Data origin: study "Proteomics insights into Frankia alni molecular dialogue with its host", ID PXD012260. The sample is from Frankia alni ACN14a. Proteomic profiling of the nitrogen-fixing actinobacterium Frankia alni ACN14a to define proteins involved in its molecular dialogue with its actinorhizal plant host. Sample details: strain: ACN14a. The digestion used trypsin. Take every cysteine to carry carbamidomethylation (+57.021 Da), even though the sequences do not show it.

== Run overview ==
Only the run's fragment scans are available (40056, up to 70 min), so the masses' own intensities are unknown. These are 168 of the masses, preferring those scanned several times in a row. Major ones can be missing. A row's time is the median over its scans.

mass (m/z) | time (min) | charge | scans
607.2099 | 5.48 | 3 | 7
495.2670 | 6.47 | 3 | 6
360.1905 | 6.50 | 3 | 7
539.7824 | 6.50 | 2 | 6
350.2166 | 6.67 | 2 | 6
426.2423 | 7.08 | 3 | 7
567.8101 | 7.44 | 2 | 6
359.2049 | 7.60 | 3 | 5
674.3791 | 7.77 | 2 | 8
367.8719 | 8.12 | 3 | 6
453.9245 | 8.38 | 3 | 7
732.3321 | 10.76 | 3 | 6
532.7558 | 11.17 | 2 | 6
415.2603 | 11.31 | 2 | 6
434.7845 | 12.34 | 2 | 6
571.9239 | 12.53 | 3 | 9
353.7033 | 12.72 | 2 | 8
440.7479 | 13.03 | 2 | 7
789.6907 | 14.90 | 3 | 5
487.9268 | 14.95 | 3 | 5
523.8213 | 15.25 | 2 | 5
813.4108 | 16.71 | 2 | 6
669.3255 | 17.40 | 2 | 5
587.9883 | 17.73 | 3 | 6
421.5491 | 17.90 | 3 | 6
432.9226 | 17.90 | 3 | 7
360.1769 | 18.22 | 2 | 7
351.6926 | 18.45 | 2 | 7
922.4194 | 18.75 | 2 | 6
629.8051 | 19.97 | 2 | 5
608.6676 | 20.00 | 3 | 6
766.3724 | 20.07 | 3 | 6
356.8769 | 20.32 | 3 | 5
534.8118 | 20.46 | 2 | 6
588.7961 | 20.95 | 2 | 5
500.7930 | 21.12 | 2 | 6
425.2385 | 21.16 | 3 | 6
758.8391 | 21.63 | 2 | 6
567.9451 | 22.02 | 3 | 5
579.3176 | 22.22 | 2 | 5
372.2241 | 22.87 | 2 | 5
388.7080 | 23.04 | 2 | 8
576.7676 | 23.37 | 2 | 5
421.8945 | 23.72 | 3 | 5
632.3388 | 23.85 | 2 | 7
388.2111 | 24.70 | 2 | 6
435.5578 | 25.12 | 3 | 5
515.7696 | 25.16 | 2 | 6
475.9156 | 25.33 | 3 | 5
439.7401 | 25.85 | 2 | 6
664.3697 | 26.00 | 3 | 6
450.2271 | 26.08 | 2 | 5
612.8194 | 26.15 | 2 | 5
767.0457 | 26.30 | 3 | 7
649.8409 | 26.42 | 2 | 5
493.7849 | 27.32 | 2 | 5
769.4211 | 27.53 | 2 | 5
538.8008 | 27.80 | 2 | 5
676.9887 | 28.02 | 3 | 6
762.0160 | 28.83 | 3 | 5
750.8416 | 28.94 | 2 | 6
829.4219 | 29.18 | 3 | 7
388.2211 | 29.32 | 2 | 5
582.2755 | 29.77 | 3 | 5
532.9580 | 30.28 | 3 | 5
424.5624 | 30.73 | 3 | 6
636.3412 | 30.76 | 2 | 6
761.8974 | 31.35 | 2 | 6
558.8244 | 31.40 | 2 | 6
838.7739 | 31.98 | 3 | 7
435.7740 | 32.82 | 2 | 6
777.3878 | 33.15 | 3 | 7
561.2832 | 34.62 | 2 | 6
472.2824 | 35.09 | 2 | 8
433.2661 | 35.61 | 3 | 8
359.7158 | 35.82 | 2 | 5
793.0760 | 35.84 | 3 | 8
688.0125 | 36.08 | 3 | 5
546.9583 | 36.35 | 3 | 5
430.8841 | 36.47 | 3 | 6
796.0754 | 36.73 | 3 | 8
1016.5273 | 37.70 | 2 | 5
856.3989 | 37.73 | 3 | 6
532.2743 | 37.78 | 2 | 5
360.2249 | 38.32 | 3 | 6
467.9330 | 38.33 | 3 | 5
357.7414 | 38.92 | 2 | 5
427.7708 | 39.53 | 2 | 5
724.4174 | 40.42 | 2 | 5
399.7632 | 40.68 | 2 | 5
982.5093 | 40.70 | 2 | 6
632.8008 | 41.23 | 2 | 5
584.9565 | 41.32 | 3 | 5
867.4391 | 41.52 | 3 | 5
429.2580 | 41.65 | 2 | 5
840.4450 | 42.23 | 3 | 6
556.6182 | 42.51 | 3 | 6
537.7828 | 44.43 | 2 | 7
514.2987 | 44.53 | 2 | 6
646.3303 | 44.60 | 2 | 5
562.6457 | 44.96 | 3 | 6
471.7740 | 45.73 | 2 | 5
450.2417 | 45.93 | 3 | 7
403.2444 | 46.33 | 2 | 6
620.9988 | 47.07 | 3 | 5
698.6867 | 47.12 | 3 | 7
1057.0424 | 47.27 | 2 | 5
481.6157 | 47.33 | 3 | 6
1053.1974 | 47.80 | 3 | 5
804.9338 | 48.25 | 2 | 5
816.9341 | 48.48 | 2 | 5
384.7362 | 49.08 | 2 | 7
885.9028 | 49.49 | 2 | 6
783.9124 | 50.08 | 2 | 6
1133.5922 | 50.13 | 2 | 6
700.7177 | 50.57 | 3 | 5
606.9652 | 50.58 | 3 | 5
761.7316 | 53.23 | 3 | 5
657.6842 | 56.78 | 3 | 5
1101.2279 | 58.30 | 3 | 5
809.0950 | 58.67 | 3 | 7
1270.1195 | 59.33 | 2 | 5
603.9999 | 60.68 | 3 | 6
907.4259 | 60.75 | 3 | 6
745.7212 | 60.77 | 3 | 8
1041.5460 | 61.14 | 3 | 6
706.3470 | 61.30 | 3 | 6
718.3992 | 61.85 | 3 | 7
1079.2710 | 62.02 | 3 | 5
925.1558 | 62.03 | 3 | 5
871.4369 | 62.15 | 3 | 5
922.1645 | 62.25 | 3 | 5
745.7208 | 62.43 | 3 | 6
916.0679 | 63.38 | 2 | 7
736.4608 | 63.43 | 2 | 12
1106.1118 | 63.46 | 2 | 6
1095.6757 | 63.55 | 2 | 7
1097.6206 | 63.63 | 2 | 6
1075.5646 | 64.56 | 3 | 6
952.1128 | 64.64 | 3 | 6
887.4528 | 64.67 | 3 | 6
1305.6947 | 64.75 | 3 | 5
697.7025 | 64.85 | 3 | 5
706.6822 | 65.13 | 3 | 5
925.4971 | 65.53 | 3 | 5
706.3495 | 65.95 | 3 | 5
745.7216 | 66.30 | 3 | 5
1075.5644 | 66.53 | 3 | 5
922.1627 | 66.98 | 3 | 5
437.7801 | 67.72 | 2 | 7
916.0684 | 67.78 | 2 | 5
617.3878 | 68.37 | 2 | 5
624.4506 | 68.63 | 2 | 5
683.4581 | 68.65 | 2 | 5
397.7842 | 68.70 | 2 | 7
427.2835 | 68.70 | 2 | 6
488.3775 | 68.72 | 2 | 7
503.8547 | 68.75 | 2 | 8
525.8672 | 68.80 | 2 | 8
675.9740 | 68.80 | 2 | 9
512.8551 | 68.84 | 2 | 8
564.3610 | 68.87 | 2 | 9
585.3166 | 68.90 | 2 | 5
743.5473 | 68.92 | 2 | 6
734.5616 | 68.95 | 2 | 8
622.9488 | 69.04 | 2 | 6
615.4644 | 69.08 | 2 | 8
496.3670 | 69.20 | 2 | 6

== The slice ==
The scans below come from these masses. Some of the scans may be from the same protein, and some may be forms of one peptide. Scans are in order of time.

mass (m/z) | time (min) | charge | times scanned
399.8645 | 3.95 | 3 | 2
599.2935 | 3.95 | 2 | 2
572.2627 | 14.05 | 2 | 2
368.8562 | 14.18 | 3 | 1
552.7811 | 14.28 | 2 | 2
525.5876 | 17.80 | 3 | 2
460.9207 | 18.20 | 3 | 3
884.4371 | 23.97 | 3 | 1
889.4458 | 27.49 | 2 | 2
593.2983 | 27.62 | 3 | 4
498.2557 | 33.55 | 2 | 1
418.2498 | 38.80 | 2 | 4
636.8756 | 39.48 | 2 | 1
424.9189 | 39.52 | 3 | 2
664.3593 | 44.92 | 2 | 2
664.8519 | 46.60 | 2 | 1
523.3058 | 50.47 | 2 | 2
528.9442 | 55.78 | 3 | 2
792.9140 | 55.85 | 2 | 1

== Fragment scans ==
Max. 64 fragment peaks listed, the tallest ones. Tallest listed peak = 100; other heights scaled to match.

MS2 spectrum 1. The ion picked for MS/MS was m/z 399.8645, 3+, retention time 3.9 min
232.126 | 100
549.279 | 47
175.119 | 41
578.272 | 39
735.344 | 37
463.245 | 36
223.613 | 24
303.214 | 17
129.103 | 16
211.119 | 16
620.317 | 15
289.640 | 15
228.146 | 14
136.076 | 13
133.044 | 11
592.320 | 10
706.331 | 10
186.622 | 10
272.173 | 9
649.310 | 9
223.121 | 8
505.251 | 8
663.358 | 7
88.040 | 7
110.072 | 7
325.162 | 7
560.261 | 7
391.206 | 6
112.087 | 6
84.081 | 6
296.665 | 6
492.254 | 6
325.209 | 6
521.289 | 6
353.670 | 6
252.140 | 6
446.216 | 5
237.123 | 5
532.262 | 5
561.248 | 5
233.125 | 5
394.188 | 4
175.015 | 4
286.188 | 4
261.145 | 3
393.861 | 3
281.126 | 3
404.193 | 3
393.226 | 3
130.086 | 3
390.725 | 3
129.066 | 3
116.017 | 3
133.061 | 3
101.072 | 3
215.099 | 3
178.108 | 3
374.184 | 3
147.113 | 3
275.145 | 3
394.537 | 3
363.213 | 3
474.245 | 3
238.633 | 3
Fragment ions:
m/z 84.08: immonium K-NH3
m/z 88.04: immonium D
m/z 101.07: int GA-CO
m/z 112.09: immonium R-NH3
m/z 129.07: int GA
m/z 133.04: immonium C(cam)
m/z 136.08: immonium Y
m/z 175.12: y1
m/z 211.12: b2-NH3
m/z 223.61: y3-NH3²⁺
m/z 228.15: b2
m/z 232.13: y3²⁺
m/z 275.15: b5²⁺
m/z 281.13: y4-NH3²⁺
m/z 286.19: y2-NH3
m/z 289.64: y4²⁺
m/z 303.21: y2
m/z 325.16: y5²⁺
m/z 353.67: y6²⁺
m/z 363.21: a3
m/z 374.18: b3-NH3
m/z 391.21: b3
m/z 393.86: p-H2O³⁺
m/z 394.19: p-NH3³⁺
m/z 404.19: y7²⁺
m/z 446.22: y3-NH3
m/z 463.25: y3
m/z 474.25: b4-H2O
m/z 492.25: b4
m/z 549.28: b5
m/z 560.26: y4-H2O
m/z 561.25: y4-NH3
m/z 578.27: y4
m/z 592.32: a6
m/z 620.32: b6
m/z 649.31: y5
m/z 706.33: y6
m/z 735.34: b7
Suggested sequence: ARYTGADCKR
Posterior probability: 0.99
From: Small ribosomal subunit protein uS4 (rpsD, Q0RRP4)

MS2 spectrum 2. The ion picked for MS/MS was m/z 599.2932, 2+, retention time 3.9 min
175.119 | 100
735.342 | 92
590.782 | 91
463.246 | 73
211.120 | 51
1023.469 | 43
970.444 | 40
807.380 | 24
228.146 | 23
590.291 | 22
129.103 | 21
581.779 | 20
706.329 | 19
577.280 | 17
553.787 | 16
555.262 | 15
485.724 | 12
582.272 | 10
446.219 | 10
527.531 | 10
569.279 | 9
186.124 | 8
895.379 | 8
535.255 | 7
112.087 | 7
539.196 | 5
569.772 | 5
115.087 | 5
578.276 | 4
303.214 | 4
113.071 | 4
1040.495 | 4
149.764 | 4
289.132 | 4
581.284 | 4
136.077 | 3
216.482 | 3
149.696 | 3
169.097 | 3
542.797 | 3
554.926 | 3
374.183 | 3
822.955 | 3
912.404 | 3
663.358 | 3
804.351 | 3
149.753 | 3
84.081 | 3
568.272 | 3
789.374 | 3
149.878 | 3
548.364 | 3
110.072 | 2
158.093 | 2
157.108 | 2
Same neutral mass as scan 1, at another charge and at about the same time. Recurring here: that scan's b2, b7, y1, y2, y3, y4 and y6.
Fragment ions:
m/z 84.08: immonium K-NH3
m/z 112.09: immonium R-NH3
m/z 136.08: immonium Y
m/z 157.11: y1-H2O
m/z 158.09: y1-NH3
m/z 175.12: y1
m/z 211.12: b2-NH3
m/z 228.15: b2
m/z 289.13: int CK
m/z 303.21: y2
m/z 374.18: b3-NH3
m/z 446.22: y3-NH3
m/z 463.25: y3
m/z 485.72: y8²⁺
m/z 555.26: y9-NH3²⁺
m/z 578.28: y4
m/z 590.29: p-H2O²⁺
m/z 590.78: p-NH3²⁺
m/z 706.33: y6
m/z 735.34: b7
m/z 789.37: y7-H2O
m/z 807.38: y7
m/z 895.38: b8
m/z 970.44: y8
m/z 1023.47: b9
Suggested sequence: ARYTGADCKR
Posterior probability: 0.99
From: Small ribosomal subunit protein uS4 (rpsD, Q0RRP4)

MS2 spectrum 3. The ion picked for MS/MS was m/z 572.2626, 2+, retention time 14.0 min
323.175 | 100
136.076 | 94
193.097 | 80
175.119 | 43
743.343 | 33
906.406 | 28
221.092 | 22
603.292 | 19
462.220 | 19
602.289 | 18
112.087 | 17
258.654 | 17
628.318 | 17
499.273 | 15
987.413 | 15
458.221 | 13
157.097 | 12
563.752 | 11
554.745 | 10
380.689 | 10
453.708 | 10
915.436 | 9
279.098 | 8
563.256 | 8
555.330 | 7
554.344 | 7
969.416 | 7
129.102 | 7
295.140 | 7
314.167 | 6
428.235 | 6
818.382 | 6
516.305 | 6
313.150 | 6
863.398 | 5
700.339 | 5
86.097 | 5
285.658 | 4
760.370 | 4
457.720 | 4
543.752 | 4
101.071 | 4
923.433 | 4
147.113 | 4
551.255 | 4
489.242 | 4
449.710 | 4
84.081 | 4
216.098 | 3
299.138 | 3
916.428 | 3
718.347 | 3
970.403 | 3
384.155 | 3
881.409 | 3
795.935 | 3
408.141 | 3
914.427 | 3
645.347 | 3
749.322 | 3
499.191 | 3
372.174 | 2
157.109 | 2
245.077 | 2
Fragment ions:
m/z 112.09: immonium R-NH3
m/z 136.08: immonium Y
m/z 157.11: y1-H2O
m/z 175.12: y1
m/z 193.10: a2
m/z 221.09: b2
m/z 245.08: int DE
m/z 258.65: y4²⁺
m/z 279.10: int YD
m/z 314.17: y5-H2O²⁺
m/z 323.18: y5²⁺
m/z 372.17: y6-NH3²⁺
m/z 380.69: y6²⁺
m/z 384.16: b3
m/z 408.14: int YDE
m/z 428.24: y3-NH3
m/z 453.71: y7-NH3²⁺
m/z 462.22: y7²⁺
m/z 499.27: y4-NH3
m/z 516.31: y4
m/z 543.75: y8²⁺
m/z 563.26: p-H2O²⁺
m/z 563.75: p-NH3²⁺
m/z 628.32: y5-NH3
m/z 645.35: y5
m/z 743.34: y6-NH3
m/z 760.37: y6
m/z 906.41: y7-NH3
m/z 923.43: y7
Suggested sequence: GYYDEANRR
Posterior probability: 0.99
From: Small ribosomal subunit protein uS4 (rpsD, Q0RRP4)

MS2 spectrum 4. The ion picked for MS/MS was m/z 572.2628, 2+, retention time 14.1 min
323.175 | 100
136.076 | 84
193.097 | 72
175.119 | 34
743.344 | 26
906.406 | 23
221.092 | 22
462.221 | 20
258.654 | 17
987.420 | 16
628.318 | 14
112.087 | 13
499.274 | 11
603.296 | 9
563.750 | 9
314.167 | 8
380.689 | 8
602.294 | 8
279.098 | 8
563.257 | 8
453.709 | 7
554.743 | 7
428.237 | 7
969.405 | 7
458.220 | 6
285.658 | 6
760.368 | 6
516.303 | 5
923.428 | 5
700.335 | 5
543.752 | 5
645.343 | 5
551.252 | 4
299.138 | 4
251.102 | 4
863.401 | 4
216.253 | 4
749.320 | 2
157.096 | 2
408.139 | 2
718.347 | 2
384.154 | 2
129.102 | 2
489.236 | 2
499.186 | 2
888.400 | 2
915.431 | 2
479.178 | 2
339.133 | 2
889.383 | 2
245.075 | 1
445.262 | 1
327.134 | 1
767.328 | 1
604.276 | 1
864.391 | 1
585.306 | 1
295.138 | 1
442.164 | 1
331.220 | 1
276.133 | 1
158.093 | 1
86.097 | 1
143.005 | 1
Same precursor as scan 3 and at about the same time. The peaks in common include scan 3's y4²⁺, y5, y5²⁺, y6, y6²⁺, y7, y7²⁺ and y8²⁺.
Fragment ions:
m/z 112.09: immonium R-NH3
m/z 136.08: immonium Y
m/z 158.09: y1-NH3
m/z 175.12: y1
m/z 193.10: a2
m/z 221.09: b2
m/z 245.08: int DE
m/z 251.10: int YD-CO
m/z 258.65: y4²⁺
m/z 279.10: int YD
m/z 299.14: int YY-CO
m/z 314.17: y5-H2O²⁺
m/z 323.18: y5²⁺
m/z 327.13: int YY
m/z 331.22: y2
m/z 380.69: y6²⁺
m/z 384.15: b3
m/z 408.14: int YDE
m/z 428.24: y3-NH3
m/z 442.16: int YYD
m/z 445.26: y3
m/z 453.71: y7-NH3²⁺
m/z 462.22: y7²⁺
m/z 479.18: int YDEA
m/z 499.19: b4
m/z 499.27: y4-NH3
m/z 516.30: y4
m/z 543.75: y8²⁺
m/z 563.26: p-H2O²⁺
m/z 563.75: p-NH3²⁺
m/z 628.32: y5-NH3
m/z 645.34: y5
m/z 743.34: y6-NH3
m/z 760.37: y6
m/z 906.41: y7-NH3
m/z 923.43: y7
m/z 969.41: b8
Suggested sequence: GYYDEANRR
Posterior probability: 0.99
From: Small ribosomal subunit protein uS4 (rpsD, Q0RRP4)

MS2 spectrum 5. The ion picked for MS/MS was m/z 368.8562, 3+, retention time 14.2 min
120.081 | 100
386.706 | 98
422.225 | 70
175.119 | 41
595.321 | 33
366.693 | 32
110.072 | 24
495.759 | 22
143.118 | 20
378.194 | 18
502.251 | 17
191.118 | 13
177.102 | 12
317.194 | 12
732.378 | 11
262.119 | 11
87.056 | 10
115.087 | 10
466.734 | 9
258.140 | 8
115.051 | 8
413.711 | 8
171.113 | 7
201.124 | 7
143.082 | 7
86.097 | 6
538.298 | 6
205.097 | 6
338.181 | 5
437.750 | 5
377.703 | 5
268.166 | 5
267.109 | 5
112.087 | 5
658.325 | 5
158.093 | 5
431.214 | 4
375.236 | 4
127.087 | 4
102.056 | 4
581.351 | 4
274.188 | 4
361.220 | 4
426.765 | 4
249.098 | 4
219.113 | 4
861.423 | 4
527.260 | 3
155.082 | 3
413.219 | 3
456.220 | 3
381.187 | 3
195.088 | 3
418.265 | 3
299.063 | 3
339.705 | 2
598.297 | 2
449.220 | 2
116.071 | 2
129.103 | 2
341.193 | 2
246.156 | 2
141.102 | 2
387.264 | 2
Fragment ions:
m/z 87.06: a2
m/z 112.09: immonium R-NH3
m/z 115.05: b2
m/z 115.09: int AA-CO
m/z 120.08: immonium F
m/z 143.08: int AA
m/z 158.09: y1-NH3
m/z 175.12: y1
m/z 177.10: int GF-CO
m/z 191.12: int FA-CO
m/z 205.10: int GF
m/z 219.11: int FA
m/z 246.16: y2
m/z 262.12: b3
m/z 317.19: y3
m/z 338.18: y6²⁺
m/z 341.19: int PSR
m/z 377.70: y7-H2O²⁺
m/z 378.19: y7-NH3²⁺
m/z 386.71: y7²⁺
m/z 413.22: y8-H2O²⁺
m/z 413.71: y8-NH3²⁺
m/z 422.23: y8²⁺
m/z 456.22: int PSRD
m/z 495.76: y9²⁺
m/z 527.26: int PSRDA
m/z 598.30: int PSRDAA
m/z 658.33: y6-NH3
Suggested sequence: GGFAPSRDAAR
Posterior probability: 0.99
From: Small ribosomal subunit protein uS4 (rpsD, Q0RRP4)
Probably mixed in: VAAEHGYTVR, charge 3, m/z 368.19; its peaks: b2 171.11, y2 274.19, y3 375.24, y4 538.30, y5 595.32, y6 732.38, y7 861.42

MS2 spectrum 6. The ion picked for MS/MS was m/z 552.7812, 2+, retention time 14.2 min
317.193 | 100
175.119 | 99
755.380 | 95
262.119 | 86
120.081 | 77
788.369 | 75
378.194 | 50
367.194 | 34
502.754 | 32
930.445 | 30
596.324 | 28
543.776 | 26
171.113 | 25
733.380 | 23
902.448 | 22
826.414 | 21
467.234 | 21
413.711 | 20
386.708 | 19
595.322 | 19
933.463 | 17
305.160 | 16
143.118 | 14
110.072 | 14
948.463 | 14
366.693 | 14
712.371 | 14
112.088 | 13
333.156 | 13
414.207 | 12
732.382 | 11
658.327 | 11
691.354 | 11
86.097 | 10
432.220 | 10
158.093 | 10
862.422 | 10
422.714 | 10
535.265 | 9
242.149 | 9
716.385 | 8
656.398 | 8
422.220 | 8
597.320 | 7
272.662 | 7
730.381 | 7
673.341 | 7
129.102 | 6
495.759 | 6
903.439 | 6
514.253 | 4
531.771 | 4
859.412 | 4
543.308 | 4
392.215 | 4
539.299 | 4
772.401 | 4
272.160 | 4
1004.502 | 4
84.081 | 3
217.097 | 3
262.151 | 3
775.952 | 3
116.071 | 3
Same neutral mass as scan 5, at another charge and at about the same time. The peaks in common include scan 5's b3, y1, y3, y7²⁺ and y9²⁺.
Fragment ions:
m/z 112.09: immonium R-NH3
m/z 120.08: immonium F
m/z 158.09: y1-NH3
m/z 175.12: y1
m/z 262.12: b3
m/z 305.16: a4
m/z 317.19: y3
m/z 333.16: b4
m/z 378.19: y7-NH3²⁺
m/z 386.71: y7²⁺
m/z 413.71: y8-NH3²⁺
m/z 414.21: y4-H2O
m/z 432.22: y4
m/z 495.76: y9²⁺
m/z 543.78: p-H2O²⁺
m/z 658.33: y6-NH3
m/z 673.34: b7
m/z 755.38: y7-NH3
m/z 772.40: y7
m/z 788.37: b8
m/z 826.41: y8-NH3
m/z 859.41: b9
m/z 902.45: a10
m/z 930.45: b10
Suggested sequence: GGFAPSRDAAR
Posterior probability: 0.99
From: Small ribosomal subunit protein uS4 (rpsD, Q0RRP4)

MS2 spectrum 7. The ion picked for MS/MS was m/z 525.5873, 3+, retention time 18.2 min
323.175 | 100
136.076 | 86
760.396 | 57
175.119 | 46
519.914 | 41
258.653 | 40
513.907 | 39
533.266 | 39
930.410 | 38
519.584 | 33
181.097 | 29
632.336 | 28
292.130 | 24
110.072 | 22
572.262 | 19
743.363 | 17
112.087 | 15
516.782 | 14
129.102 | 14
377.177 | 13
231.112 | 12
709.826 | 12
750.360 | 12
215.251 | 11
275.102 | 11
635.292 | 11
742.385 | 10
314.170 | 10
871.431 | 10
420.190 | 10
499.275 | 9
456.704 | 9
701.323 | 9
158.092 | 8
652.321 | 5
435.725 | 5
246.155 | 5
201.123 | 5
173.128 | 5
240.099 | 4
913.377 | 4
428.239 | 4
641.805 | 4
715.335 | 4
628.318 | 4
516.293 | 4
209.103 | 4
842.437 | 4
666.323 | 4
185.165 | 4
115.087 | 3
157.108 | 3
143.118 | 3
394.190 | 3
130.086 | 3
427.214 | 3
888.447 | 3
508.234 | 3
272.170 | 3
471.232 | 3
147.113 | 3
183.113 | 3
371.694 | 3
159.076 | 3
Compared with scan 4, this peptide measures about 431.23 Da heavier. The peaks in common include that scan's y1, y4²⁺ and y5²⁺. Shifted by that mass: that scan's b2 to 652.32 (b5 here), b4 to 930.41 (b7 here).
Fragment ions:
m/z 112.09: immonium R-NH3
m/z 136.08: immonium Y
m/z 157.11: y1-H2O
m/z 158.09: y1-NH3
m/z 175.12: y1
m/z 258.65: y4²⁺
m/z 314.17: y5-H2O²⁺
m/z 323.18: y5²⁺
m/z 428.24: y3-NH3
m/z 456.70: b7-H2O²⁺
m/z 471.23: int EANR
m/z 499.28: y4-NH3
m/z 519.58: p-H2O³⁺
m/z 519.91: p-NH3³⁺
m/z 572.26: y9²⁺
m/z 628.32: y5-NH3
m/z 635.29: b5-NH3
m/z 641.81: y10-NH3²⁺
m/z 652.32: b5
m/z 715.34: y11-NH3²⁺
m/z 913.38: b7-NH3
m/z 930.41: b7
Suggested sequence: QFRGYYDEANRR
Posterior probability: 0.90
From: Small ribosomal subunit protein uS4 (rpsD, Q0RRP4)

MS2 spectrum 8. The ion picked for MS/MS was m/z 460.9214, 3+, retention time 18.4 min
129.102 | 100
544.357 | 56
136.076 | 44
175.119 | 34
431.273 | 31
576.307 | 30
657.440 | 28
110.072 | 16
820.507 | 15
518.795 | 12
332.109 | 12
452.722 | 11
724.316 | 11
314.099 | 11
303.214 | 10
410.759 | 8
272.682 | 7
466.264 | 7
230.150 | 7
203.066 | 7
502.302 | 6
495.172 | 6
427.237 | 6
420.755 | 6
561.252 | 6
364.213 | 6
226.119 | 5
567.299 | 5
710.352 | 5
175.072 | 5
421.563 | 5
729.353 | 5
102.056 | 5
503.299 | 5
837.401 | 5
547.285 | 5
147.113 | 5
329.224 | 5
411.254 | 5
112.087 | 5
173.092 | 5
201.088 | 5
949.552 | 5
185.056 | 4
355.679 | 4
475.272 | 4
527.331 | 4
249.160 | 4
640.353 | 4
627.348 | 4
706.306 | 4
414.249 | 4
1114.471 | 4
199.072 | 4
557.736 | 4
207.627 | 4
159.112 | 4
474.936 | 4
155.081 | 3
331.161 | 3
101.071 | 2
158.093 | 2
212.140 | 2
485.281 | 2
Fragment ions:
m/z 101.07: immonium Q
m/z 102.06: immonium E
m/z 112.09: immonium R-NH3
m/z 136.08: immonium Y
m/z 158.09: y1-NH3
m/z 173.09: b3²⁺
m/z 175.07: int DS-CO
m/z 175.12: y1
m/z 185.06: int DS-H2O
m/z 203.07: int DS
m/z 207.63: y3-NH3²⁺
m/z 212.14: b2-H2O
m/z 230.15: b2
m/z 272.68: y4²⁺
m/z 303.21: y2
m/z 314.10: int DSE-H2O
m/z 329.22: y5²⁺
m/z 331.16: int KDS
m/z 332.11: int DSE
m/z 410.76: y6²⁺
m/z 414.25: y3-NH3
m/z 427.24: y10³⁺
m/z 431.27: y3
m/z 475.27: y7²⁺
m/z 495.17: int DSEY
m/z 518.80: y8²⁺
m/z 527.33: y4-NH3
m/z 544.36: y4
m/z 561.25: b5
m/z 567.30: y9-H2O²⁺
m/z 576.31: y9²⁺
m/z 640.35: y10²⁺
m/z 657.44: y5
m/z 706.31: b6-H2O
m/z 724.32: b6
m/z 820.51: y6
m/z 837.40: b7
m/z 949.55: y7
Suggested sequence: TKDSEYLLQKR
Posterior probability: 0.99
From: Small ribosomal subunit protein uS4 (rpsD, Q0RRP4)

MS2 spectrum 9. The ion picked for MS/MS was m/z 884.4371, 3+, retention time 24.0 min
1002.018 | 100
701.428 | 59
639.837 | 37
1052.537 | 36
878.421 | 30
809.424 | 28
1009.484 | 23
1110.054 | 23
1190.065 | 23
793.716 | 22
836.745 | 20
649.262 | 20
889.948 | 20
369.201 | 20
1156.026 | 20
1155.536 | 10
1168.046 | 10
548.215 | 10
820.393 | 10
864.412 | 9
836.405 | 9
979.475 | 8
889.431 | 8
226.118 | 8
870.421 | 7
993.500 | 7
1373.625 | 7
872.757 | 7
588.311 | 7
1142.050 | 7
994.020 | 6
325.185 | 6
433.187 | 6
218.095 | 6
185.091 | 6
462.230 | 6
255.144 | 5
Fragment ions:
m/z 255.14: b3-H2O
m/z 369.20: y3
m/z 433.19: b4
m/z 548.22: b5
m/z 639.84: y11²⁺
m/z 649.26: b6
m/z 793.72: y20³⁺
m/z 809.42: y14²⁺
m/z 870.42: b15²⁺
m/z 878.42: p-H2O³⁺
m/z 889.43: y15²⁺
m/z 993.50: y17-NH3²⁺
m/z 1002.02: y17²⁺
m/z 1009.48: y9
m/z 1052.54: y18²⁺
m/z 1110.05: y19²⁺
m/z 1142.05: b20²⁺
m/z 1190.07: y20²⁺
m/z 1373.63: b12
Suggested sequence: GSKCDTPKCPIEIRPYPPGEHGR
Posterior probability: 0.90
From: Small ribosomal subunit protein uS4 (rpsD, Q0RRP4)

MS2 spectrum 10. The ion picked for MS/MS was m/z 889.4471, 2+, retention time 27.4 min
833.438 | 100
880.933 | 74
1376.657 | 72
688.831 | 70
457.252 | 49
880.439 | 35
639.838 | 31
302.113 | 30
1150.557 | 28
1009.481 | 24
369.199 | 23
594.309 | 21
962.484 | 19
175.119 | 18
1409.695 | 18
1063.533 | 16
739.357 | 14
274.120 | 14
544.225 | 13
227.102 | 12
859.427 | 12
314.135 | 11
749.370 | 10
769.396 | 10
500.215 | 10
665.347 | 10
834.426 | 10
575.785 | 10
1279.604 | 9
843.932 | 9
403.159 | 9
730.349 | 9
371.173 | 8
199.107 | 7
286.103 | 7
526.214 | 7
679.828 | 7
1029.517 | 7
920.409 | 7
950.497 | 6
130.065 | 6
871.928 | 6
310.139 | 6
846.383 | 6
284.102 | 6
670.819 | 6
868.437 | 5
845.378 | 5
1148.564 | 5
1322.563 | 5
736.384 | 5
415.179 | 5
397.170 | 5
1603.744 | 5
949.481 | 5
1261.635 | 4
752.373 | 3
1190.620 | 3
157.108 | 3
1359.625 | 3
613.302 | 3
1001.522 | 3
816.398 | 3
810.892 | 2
Compared with scan 9, this peptide measures about 873.41 Da lighter. Shared peaks include scan 9's y3, y9 and y11²⁺. Moved by the same mass: scan 9's b12 to 500.22 (b4 here).
Fragment ions:
m/z 157.11: y1-H2O
m/z 175.12: y1
m/z 369.20: y3
m/z 371.17: b3
m/z 500.22: b4
m/z 613.30: b5
m/z 639.84: y11²⁺
m/z 749.37: y7
m/z 752.37: b6-NH3
m/z 769.40: b6
m/z 880.44: p-H2O²⁺
m/z 880.93: p-NH3²⁺
m/z 1001.52: a8
m/z 1009.48: y9
m/z 1029.52: b8
m/z 1148.56: y10-NH3
m/z 1261.64: y11-NH3
m/z 1409.70: b12
m/z 1603.74: b14
Suggested sequence: CPIEIRPYPPGEHGR
Posterior probability: 0.99
From: Small ribosomal subunit protein uS4 (rpsD, Q0RRP4)
Probably mixed in: DWTPESTEPAAHPNAR, charge 2, m/z 889.90; its peaks: b2 302.11, b3 403.16, y4 457.25, y5 594.31, y6 665.35, y7 736.38, y8 833.44, y9 962.48, y10 1063.53, y11 1150.56, y12 1279.60, b12 1322.56, y13 1376.66

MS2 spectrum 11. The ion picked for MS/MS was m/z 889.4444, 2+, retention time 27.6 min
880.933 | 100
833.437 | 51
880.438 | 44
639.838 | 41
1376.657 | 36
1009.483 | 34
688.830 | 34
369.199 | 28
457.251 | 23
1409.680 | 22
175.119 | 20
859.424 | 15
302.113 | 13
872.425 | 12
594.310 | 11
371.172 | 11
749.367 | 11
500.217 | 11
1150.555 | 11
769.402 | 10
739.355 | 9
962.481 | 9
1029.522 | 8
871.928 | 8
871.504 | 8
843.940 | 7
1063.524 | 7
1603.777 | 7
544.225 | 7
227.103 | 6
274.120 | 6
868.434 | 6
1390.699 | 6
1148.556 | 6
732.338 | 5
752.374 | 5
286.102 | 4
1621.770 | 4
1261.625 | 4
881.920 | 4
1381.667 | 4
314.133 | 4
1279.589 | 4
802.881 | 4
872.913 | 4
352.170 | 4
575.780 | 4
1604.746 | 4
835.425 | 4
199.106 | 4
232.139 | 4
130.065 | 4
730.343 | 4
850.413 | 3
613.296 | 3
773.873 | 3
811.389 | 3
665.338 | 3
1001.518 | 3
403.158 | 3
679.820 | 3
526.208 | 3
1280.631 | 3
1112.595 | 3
Same precursor as scan 10 and at about the same time. Shared peaks include scan 10's b8, b12, b14, y1, y3, y7, y9 and y11²⁺.
Fragment ions:
m/z 175.12: y1
m/z 232.14: y2
m/z 352.17: y3-NH3
m/z 369.20: y3
m/z 371.17: b3
m/z 500.22: b4
m/z 613.30: b5
m/z 639.84: y11²⁺
m/z 732.34: y7-NH3
m/z 749.37: y7
m/z 752.37: b6-NH3
m/z 769.40: b6
m/z 773.87: b13²⁺
m/z 880.44: p-H2O²⁺
m/z 880.93: p-NH3²⁺
m/z 1001.52: a8
m/z 1009.48: y9
m/z 1029.52: b8
m/z 1148.56: y10-NH3
m/z 1261.63: y11-NH3
m/z 1280.63: b11
m/z 1390.70: y12-NH3
m/z 1409.68: b12
m/z 1603.78: b14
Suggested sequence: CPIEIRPYPPGEHGR
Posterior probability: 0.99
From: Small ribosomal subunit protein uS4 (rpsD, Q0RRP4)
Probably mixed in: DWTPESTEPAAHPNAR, charge 2, m/z 889.90; its peaks: b2 302.11, b3 403.16, y4 457.25, y5 594.31, y8 833.44, y9 962.48, y10 1063.52, y11 1150.56, y13 1376.66

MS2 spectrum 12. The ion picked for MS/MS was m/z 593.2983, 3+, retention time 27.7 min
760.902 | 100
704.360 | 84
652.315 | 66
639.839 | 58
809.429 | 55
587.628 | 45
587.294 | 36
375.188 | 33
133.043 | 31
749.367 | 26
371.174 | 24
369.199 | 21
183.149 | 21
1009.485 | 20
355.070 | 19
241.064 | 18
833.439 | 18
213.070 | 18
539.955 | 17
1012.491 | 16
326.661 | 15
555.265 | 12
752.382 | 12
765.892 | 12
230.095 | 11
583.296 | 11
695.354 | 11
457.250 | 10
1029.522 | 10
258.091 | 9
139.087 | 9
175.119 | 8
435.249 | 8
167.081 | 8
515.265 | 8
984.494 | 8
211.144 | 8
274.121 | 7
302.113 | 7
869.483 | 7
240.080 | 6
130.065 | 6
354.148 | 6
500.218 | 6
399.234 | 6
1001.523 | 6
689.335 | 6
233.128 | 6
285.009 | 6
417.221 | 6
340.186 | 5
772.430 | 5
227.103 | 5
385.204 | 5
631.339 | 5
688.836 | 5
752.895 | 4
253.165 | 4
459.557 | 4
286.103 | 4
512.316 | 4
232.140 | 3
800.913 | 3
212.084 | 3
The same neutral mass as scan 11, at another charge and at about the same time. Recurring here: scan 11's b4, b8, y1, y2, y3, y7, y9 and y11²⁺.
Fragment ions:
m/z 133.04: a1
m/z 175.12: y1
m/z 183.15: int PI-CO
m/z 211.14: int PI
m/z 230.10: a2
m/z 232.14: y2
m/z 240.08: b2-H2O
m/z 258.09: b2
m/z 326.66: y6²⁺
m/z 340.19: int PIE
m/z 369.20: y3
m/z 371.17: b3
m/z 375.19: y7²⁺
m/z 385.20: b6²⁺
m/z 399.23: int EIR
m/z 417.22: int RPY
m/z 500.22: b4
m/z 512.32: int IEIR
m/z 515.27: b8²⁺
m/z 539.96: y14³⁺
m/z 555.27: y5
m/z 583.30: y10²⁺
m/z 587.29: p-H2O³⁺
m/z 587.63: p-NH3³⁺
m/z 639.84: y11²⁺
m/z 652.32: y6
m/z 695.35: y12-H2O²⁺
m/z 704.36: y12²⁺
m/z 749.37: y7
m/z 752.38: b6-NH3
m/z 760.90: y13²⁺
m/z 800.91: y14-NH3²⁺
m/z 809.43: y14²⁺
m/z 1001.52: a8
m/z 1009.49: y9
m/z 1012.49: b8-NH3
m/z 1029.52: b8
Suggested sequence: CPIEIRPYPPGEHGR
Posterior probability: 0.99
From: Small ribosomal subunit protein uS4 (rpsD, Q0RRP4)

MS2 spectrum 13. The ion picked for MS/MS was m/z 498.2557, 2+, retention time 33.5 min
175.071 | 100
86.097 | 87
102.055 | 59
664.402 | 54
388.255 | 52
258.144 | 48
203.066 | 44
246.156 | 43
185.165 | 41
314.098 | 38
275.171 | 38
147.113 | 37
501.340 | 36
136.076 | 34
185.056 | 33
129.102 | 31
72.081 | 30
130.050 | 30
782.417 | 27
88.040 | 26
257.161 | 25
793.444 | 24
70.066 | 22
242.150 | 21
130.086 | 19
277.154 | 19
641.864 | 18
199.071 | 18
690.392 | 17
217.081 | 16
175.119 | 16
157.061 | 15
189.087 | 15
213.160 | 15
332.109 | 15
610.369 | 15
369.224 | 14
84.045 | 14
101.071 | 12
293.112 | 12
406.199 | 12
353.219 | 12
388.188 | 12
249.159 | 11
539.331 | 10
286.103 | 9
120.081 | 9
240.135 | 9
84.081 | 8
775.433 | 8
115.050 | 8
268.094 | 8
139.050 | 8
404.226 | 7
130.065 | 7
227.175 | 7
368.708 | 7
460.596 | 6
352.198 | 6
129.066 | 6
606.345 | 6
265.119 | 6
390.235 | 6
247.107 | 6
Fragment ions:
m/z 84.05: immonium E-H2O
m/z 84.08: immonium K-NH3
m/z 86.10: immonium L/I
m/z 88.04: a1
m/z 101.07: immonium Q
m/z 102.06: immonium E
m/z 129.10: y1-H2O
m/z 130.09: y1-NH3
m/z 136.08: immonium Y
m/z 147.11: y1
m/z 175.07: a2
m/z 185.06: b2-H2O
m/z 189.09: int SE-CO
m/z 199.07: int SE-H2O
m/z 203.07: b2
m/z 217.08: int SE
m/z 227.18: int LL
m/z 242.15: int LQ
m/z 249.16: int YL-CO
m/z 257.16: y2-H2O
m/z 258.14: y2-NH3
m/z 265.12: int EY-CO
m/z 275.17: y2
m/z 277.15: int YL
m/z 293.11: int EY
m/z 314.10: b3-H2O
m/z 332.11: b3
m/z 388.19: int EYL-H2O
m/z 388.26: y3
m/z 406.20: int EYL
m/z 501.34: y4
m/z 664.40: y5
m/z 775.43: y6-H2O
m/z 793.44: y6
Suggested sequence: DSEYLLQK
Posterior probability: 0.99
From: Small ribosomal subunit protein uS4 (rpsD, Q0RRP4)

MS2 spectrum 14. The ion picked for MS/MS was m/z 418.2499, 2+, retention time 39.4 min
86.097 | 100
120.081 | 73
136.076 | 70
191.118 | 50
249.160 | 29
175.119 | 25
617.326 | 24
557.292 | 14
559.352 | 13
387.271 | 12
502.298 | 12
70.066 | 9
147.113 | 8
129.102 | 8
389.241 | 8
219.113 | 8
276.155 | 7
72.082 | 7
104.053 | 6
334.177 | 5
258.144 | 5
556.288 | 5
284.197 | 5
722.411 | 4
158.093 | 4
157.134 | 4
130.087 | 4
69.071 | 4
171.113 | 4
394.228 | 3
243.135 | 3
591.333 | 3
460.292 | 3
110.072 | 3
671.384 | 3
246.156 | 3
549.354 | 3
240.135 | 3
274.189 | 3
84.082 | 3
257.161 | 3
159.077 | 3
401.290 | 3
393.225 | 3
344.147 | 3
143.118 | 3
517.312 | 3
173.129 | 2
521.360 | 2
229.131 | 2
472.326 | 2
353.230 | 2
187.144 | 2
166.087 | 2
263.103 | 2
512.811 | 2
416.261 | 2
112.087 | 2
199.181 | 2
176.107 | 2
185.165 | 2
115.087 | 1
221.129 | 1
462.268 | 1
Fragment ions:
m/z 84.08: immonium K-NH3
m/z 86.10: immonium L/I
m/z 129.10: y1-H2O
m/z 130.09: y1-NH3
m/z 136.08: immonium Y
m/z 143.12: int GI-CO
m/z 147.11: y1
m/z 171.11: int GI
m/z 243.14: int LE
m/z 249.16: a2
m/z 258.14: y2-H2O
m/z 276.16: y2
m/z 284.20: int GIL
m/z 334.18: b3
m/z 389.24: y3
m/z 559.35: y5
m/z 671.38: b6-H2O
m/z 722.41: y6
Suggested sequence: IYGILEK
Posterior probability: 0.99
From: Small ribosomal subunit protein uS4 (rpsD, Q0RRP4)

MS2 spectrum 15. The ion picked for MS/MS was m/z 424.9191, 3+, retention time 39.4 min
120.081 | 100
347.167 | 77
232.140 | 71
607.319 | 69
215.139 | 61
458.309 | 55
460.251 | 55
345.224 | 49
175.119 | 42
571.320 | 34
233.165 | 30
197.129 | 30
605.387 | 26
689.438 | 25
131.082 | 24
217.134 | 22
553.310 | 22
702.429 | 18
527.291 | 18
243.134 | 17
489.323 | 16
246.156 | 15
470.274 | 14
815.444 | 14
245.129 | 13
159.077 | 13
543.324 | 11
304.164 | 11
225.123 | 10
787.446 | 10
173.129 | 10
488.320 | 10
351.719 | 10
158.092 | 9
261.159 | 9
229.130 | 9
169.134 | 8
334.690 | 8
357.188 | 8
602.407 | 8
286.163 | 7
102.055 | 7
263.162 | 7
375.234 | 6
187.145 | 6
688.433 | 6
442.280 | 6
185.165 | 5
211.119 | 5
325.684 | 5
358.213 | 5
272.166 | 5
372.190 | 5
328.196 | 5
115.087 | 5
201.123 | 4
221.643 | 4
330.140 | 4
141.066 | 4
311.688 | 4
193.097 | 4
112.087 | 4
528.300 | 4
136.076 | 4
Fragment ions:
m/z 102.06: immonium E
m/z 112.09: immonium R-NH3
m/z 120.08: immonium F
m/z 158.09: y1-NH3
m/z 175.12: y1
m/z 211.12: b2-NH3
m/z 229.13: y2-NH3
m/z 246.16: y2
m/z 286.16: b5²⁺
m/z 325.68: b6-H2O²⁺
m/z 328.20: y3-NH3
m/z 334.69: b6²⁺
m/z 345.22: y3
m/z 351.72: y6²⁺
m/z 357.19: b3
m/z 358.21: int PFI
m/z 442.28: a4
m/z 458.31: y4
m/z 470.27: b4
m/z 543.32: a5
m/z 553.31: b5-H2O
m/z 571.32: b5
m/z 702.43: y6
m/z 787.45: a7
m/z 815.44: b7
Suggested sequence: ARELTPFIVAR
Posterior probability: 0.99
From: Small ribosomal subunit protein uS4 (rpsD, Q0RRP4)

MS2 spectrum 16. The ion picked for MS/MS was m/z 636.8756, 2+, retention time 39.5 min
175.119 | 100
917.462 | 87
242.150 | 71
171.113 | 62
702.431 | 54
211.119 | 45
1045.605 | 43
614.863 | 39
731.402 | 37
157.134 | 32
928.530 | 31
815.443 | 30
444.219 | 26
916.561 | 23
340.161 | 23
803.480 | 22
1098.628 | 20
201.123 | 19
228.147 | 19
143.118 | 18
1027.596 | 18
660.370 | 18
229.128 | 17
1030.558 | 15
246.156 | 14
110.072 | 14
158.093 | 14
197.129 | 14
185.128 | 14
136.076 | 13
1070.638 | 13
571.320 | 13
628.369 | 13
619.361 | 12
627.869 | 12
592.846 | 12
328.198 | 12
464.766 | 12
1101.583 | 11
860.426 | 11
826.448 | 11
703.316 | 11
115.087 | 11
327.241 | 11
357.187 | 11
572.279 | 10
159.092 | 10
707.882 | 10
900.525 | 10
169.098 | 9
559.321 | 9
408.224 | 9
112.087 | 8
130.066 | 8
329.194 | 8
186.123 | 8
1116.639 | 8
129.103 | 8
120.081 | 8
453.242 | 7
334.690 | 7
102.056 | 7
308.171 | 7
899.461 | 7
The same neutral mass as scan 15, in a different charge state and at about the same time. The peaks in common include scan 15's b3, b5, b6²⁺, b7, y1, y2 and y6.
Fragment ions:
m/z 102.06: immonium E
m/z 112.09: immonium R-NH3
m/z 120.08: immonium F
m/z 158.09: y1-NH3
m/z 175.12: y1
m/z 211.12: b2-NH3
m/z 228.15: b2
m/z 229.13: y2-NH3
m/z 246.16: y2
m/z 328.20: y3-NH3
m/z 329.19: a3
m/z 334.69: b6²⁺
m/z 340.16: b3-NH3
m/z 357.19: b3
m/z 408.22: b7²⁺
m/z 453.24: b4-NH3
m/z 464.77: b8²⁺
m/z 571.32: b5
m/z 592.85: y10-NH3²⁺
m/z 627.87: p-H2O²⁺
m/z 628.37: p-NH3²⁺
m/z 702.43: y6
m/z 803.48: y7
m/z 815.44: b7
m/z 900.53: a8
m/z 916.56: y8
m/z 928.53: b8
m/z 1027.60: b9
m/z 1045.61: y9
m/z 1070.64: a10
m/z 1098.63: b10
Suggested sequence: ARELTPFIVAR
Posterior probability: 0.99
From: Small ribosomal subunit protein uS4 (rpsD, Q0RRP4)
Probably mixed in: VAAIGEATAEALR, charge 2, m/z 636.35; its peaks: b2 171.11, b3 242.15, y5 559.32, y6 660.37, y7 731.40, y10 1030.56, y11 1101.58

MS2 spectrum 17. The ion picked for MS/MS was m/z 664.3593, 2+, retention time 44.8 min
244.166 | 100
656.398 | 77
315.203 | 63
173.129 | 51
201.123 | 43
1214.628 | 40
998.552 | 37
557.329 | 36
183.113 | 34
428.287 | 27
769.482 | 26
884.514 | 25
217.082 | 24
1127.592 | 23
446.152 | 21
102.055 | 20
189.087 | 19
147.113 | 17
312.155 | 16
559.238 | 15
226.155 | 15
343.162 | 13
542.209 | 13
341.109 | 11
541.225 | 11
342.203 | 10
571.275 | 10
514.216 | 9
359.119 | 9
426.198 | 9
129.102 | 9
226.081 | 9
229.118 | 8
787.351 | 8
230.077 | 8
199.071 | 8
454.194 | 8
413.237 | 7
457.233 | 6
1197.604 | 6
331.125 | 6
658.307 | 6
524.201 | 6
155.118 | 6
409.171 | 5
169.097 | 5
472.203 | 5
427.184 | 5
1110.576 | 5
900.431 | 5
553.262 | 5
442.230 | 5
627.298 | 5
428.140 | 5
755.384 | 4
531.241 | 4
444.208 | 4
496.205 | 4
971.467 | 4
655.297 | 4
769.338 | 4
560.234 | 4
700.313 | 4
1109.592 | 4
Fragment ions:
m/z 102.06: immonium E
m/z 129.10: y1-H2O
m/z 147.11: y1
m/z 169.10: int AP
m/z 173.13: a2
m/z 183.11: b2-H2O
m/z 189.09: int SE-CO
m/z 199.07: int SE-H2O
m/z 201.12: b2
m/z 217.08: int SE
m/z 226.16: y2-H2O
m/z 229.12: int DI
m/z 230.08: int ND
m/z 244.17: y2
m/z 312.16: b3-H2O
m/z 315.20: y3
m/z 331.13: int SEN
m/z 341.11: int END-H2O
m/z 342.20: int IVE
m/z 343.16: int NDI
m/z 359.12: int END
m/z 413.24: int VEIA
m/z 426.20: b4-H2O
m/z 427.18: b4-NH3
m/z 428.29: y4
m/z 442.23: int NDIV
m/z 444.21: b4
m/z 446.15: int SEND
m/z 457.23: int DIVE
m/z 472.20: int ENDI
m/z 531.24: a5
m/z 541.23: b5-H2O
m/z 542.21: b5-NH3
m/z 557.33: y5
m/z 559.24: b5
m/z 655.30: b6-NH3
m/z 656.40: y6
m/z 769.48: y7
m/z 884.51: y8
m/z 900.43: b8
m/z 998.55: y9
m/z 1109.59: y10-H2O
m/z 1110.58: y10-NH3
m/z 1127.59: y10
m/z 1197.60: y11-NH3
m/z 1214.63: y11
Suggested sequence: ISENDIVEIAPK
Posterior probability: 0.99
From: Small ribosomal subunit protein uS4 (rpsD, Q0RRP4)

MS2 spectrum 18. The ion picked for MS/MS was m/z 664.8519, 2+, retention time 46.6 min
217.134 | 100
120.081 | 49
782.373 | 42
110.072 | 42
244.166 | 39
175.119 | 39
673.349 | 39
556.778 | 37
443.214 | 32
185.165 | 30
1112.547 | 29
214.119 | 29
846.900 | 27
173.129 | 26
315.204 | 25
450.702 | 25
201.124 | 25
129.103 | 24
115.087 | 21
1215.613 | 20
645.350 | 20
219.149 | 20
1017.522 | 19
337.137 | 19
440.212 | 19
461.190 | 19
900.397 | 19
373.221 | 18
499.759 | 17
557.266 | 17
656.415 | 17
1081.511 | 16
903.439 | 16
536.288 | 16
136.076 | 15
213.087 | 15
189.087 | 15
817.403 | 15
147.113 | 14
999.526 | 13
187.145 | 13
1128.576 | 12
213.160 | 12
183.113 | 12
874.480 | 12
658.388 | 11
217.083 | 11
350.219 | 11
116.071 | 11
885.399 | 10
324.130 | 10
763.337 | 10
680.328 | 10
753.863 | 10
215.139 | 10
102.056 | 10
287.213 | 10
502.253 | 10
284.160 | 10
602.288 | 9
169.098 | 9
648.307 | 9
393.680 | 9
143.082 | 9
Against scan 17, the neutral mass is about 0.99 Da heavier. The peaks in common include that scan's b2, y1, y2 and y3. Shifted by that mass: scan 17's y10 to 1128.58, y11 to 1215.61.
Fragment ions:
m/z 102.06: immonium E
m/z 129.10: y1-H2O
m/z 147.11: y1
m/z 173.13: a2
m/z 183.11: b2-H2O
m/z 201.12: b2
m/z 244.17: y2
m/z 315.20: y3
m/z 1128.58: y10
m/z 1215.61: y11
Suggested sequence: ISEN[Deamidated]DIVEIAPK
Posterior probability: 0.80
Other contenders: another sequence or form [0.20]
From: Small ribosomal subunit protein uS4 (rpsD, Q0RRP4), if the peptide is right

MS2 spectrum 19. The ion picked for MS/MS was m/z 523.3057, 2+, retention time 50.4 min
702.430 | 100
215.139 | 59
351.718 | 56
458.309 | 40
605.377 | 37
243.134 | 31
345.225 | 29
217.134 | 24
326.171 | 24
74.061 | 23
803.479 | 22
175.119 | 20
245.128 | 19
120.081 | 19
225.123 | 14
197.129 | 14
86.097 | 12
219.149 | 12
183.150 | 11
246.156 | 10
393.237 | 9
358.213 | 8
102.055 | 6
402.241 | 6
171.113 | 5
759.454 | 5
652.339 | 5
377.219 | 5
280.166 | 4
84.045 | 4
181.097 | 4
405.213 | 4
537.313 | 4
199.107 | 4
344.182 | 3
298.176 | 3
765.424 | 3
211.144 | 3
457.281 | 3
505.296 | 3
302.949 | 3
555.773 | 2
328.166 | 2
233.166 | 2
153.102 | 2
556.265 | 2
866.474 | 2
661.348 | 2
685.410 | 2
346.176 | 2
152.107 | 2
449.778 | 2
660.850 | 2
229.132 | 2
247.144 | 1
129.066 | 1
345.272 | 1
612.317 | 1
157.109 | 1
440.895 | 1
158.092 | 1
Compared with scan 15, the neutral mass is about 227.14 Da lighter. Shared peaks include scan 15's y1, y2, y3, y4, y6 and y6²⁺. Shifted by that mass: scan 15's b4 to 243.13 (b2 here), b5 to 344.18 (b3 here).
Fragment ions:
m/z 74.06: immonium T
m/z 84.05: immonium E-H2O
m/z 86.10: immonium L/I
m/z 102.06: a1
m/z 120.08: immonium F
m/z 157.11: y1-H2O
m/z 158.09: y1-NH3
m/z 171.11: int VA
m/z 175.12: y1
m/z 181.10: int TP-H2O
m/z 199.11: int TP
m/z 215.14: a2
m/z 217.13: int PF-CO
m/z 225.12: b2-H2O
m/z 229.13: y2-NH3
m/z 243.13: b2
m/z 245.13: int PF
m/z 246.16: y2
m/z 326.17: b3-H2O
m/z 328.17: int TPF-H2O
m/z 344.18: b3
m/z 345.23: y3
m/z 346.18: int TPF
m/z 351.72: y6²⁺
m/z 358.21: int PFI
m/z 393.24: y7-H2O²⁺
m/z 402.24: y7²⁺
m/z 449.78: y8-H2O²⁺
m/z 458.31: y4
m/z 605.38: y5
m/z 685.41: y6-NH3
m/z 702.43: y6
m/z 803.48: y7
Suggested sequence: ELTPFIVAR
Posterior probability: 0.99
From: Small ribosomal subunit protein uS4 (rpsD, Q0RRP4)
Probably mixed in: FVPLDETIDSFKR, charge 3, m/z 522.94; its peaks: b2 247.14, b4 457.28, y4 537.31, y5 652.34, y6 765.42, y7 866.47

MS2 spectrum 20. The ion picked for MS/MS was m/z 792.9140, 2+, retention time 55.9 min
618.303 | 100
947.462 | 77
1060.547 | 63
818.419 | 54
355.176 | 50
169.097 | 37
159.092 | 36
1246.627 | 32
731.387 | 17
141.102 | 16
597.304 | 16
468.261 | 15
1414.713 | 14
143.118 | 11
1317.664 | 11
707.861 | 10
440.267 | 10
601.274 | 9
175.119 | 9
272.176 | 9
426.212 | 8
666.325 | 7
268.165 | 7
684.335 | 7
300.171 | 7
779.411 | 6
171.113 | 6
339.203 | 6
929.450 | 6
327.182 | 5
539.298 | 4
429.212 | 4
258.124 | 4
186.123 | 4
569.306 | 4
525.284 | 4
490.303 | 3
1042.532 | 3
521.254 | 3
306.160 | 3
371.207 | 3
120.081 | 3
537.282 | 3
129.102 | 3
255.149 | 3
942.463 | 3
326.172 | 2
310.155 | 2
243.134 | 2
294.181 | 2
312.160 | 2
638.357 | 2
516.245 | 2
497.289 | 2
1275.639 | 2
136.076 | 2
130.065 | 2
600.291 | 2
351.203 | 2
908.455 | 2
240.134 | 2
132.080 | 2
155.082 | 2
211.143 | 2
Fragment ions:
m/z 141.10: int PA-CO
m/z 143.12: a2
m/z 159.09: immonium W
m/z 169.10: int PA
m/z 171.11: b2
m/z 175.12: y1
m/z 211.14: int IP
m/z 243.13: int LE
m/z 258.12: int AW
m/z 268.17: b3
m/z 272.18: int WL-CO
m/z 300.17: int WL
m/z 306.16: y2
m/z 339.20: b4
m/z 355.18: int PAW
m/z 371.21: int AWL
m/z 429.21: int WLE
m/z 468.26: int PAWL
m/z 497.29: a5
m/z 516.25: int WLES
m/z 521.25: y4
m/z 525.28: b5
m/z 597.30: int PAWLE
m/z 600.29: y5-H2O
m/z 601.27: y5-NH3
m/z 618.30: y5
m/z 684.34: int PAWLES
m/z 707.86: y12²⁺
m/z 731.39: y6
m/z 818.42: y7
m/z 929.45: y8-H2O
m/z 947.46: y8
m/z 1042.53: y9-H2O
m/z 1060.55: y9
m/z 1246.63: y10
m/z 1317.66: y11
m/z 1414.71: y12
Suggested sequence: AVPAWLESIPSQMR
Posterior probability: 0.99
From: Small ribosomal subunit protein uS4 (rpsD, Q0RRP4)

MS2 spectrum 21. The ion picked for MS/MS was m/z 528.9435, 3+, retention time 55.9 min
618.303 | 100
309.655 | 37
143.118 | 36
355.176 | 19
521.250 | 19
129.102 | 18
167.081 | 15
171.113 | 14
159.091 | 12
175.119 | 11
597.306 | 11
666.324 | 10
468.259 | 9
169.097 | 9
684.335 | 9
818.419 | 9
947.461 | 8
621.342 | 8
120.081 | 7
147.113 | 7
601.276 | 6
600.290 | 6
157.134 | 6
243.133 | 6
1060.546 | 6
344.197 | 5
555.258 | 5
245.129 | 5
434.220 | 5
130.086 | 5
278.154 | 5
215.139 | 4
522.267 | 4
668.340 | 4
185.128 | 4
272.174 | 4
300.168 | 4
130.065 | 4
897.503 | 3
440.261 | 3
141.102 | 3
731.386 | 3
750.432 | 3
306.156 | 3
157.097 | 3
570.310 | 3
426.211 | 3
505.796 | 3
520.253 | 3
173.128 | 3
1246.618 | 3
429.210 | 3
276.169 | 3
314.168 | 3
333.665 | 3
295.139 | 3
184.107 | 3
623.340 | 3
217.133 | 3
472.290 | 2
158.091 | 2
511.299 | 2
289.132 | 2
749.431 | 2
The same neutral mass as scan 20, in a different charge state and at about the same time. Recurring here: scan 20's y2, y4, y5, y6, y7, y8, y9 and y10.
Fragment ions:
m/z 141.10: int PA-CO
m/z 143.12: a2
m/z 158.09: y1-NH3
m/z 159.09: immonium W
m/z 169.10: int PA
m/z 171.11: b2
m/z 175.12: y1
m/z 215.14: int LE-CO
m/z 243.13: int LE
m/z 289.13: y2-NH3
m/z 306.16: y2
m/z 309.66: y5²⁺
m/z 355.18: int PAW
m/z 429.21: int WLE
m/z 434.22: y3
m/z 468.26: int PAWL
m/z 521.25: y4
m/z 522.27: y9-NH3²⁺
m/z 597.31: int PAWLE
m/z 600.29: y5-H2O
m/z 601.28: y5-NH3
m/z 618.30: y5
m/z 684.34: int PAWLES
m/z 731.39: y6
m/z 818.42: y7
m/z 947.46: y8
m/z 1060.55: y9
m/z 1246.62: y10
Suggested sequence: AVPAWLESIPSQMR
Posterior probability: 0.99
From: Small ribosomal subunit protein uS4 (rpsD, Q0RRP4)

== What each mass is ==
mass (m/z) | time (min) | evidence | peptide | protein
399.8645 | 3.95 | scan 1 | ARYTGADCKR | rpsD
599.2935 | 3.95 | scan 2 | ARYTGADCKR | rpsD
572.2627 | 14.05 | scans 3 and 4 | GYYDEANRR | rpsD
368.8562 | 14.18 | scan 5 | GGFAPSRDAAR | rpsD
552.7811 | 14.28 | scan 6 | GGFAPSRDAAR | rpsD
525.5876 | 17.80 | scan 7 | QFRGYYDEANRR | rpsD
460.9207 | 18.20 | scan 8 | TKDSEYLLQKR | rpsD
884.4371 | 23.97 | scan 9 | GSKCDTPKCPIEIRPYPPGEHGR | rpsD
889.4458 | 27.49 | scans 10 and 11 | CPIEIRPYPPGEHGR | rpsD
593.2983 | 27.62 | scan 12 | CPIEIRPYPPGEHGR | rpsD
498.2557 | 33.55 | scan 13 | DSEYLLQK | rpsD
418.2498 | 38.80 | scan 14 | IYGILEK | rpsD
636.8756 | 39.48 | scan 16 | ARELTPFIVAR | rpsD
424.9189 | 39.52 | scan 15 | ARELTPFIVAR | rpsD
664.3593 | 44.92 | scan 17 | ISENDIVEIAPK | rpsD
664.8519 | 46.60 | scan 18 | ISEN[Deamidated]DIVEIAPK (uncertain) | rpsD, if the peptide is right
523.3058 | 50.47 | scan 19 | ELTPFIVAR | rpsD
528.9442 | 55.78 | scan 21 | AVPAWLESIPSQMR | rpsD
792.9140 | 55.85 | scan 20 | AVPAWLESIPSQMR | rpsD

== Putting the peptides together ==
- Scans 1, 2, 3, 4, 5, 6, 7, 8, 9, 10, 11, 12, 13, 14, 15, 16, 17, 19, 20 and 21: 13 peptides of Small ribosomal subunit protein uS4 (rpsD, Q0RRP4). These scans cover residues 2-11, 23-45, 48-58, 66-84, 107-117, 139-161 and 169-182 of its 209 residues. Scan 18 may belong here too.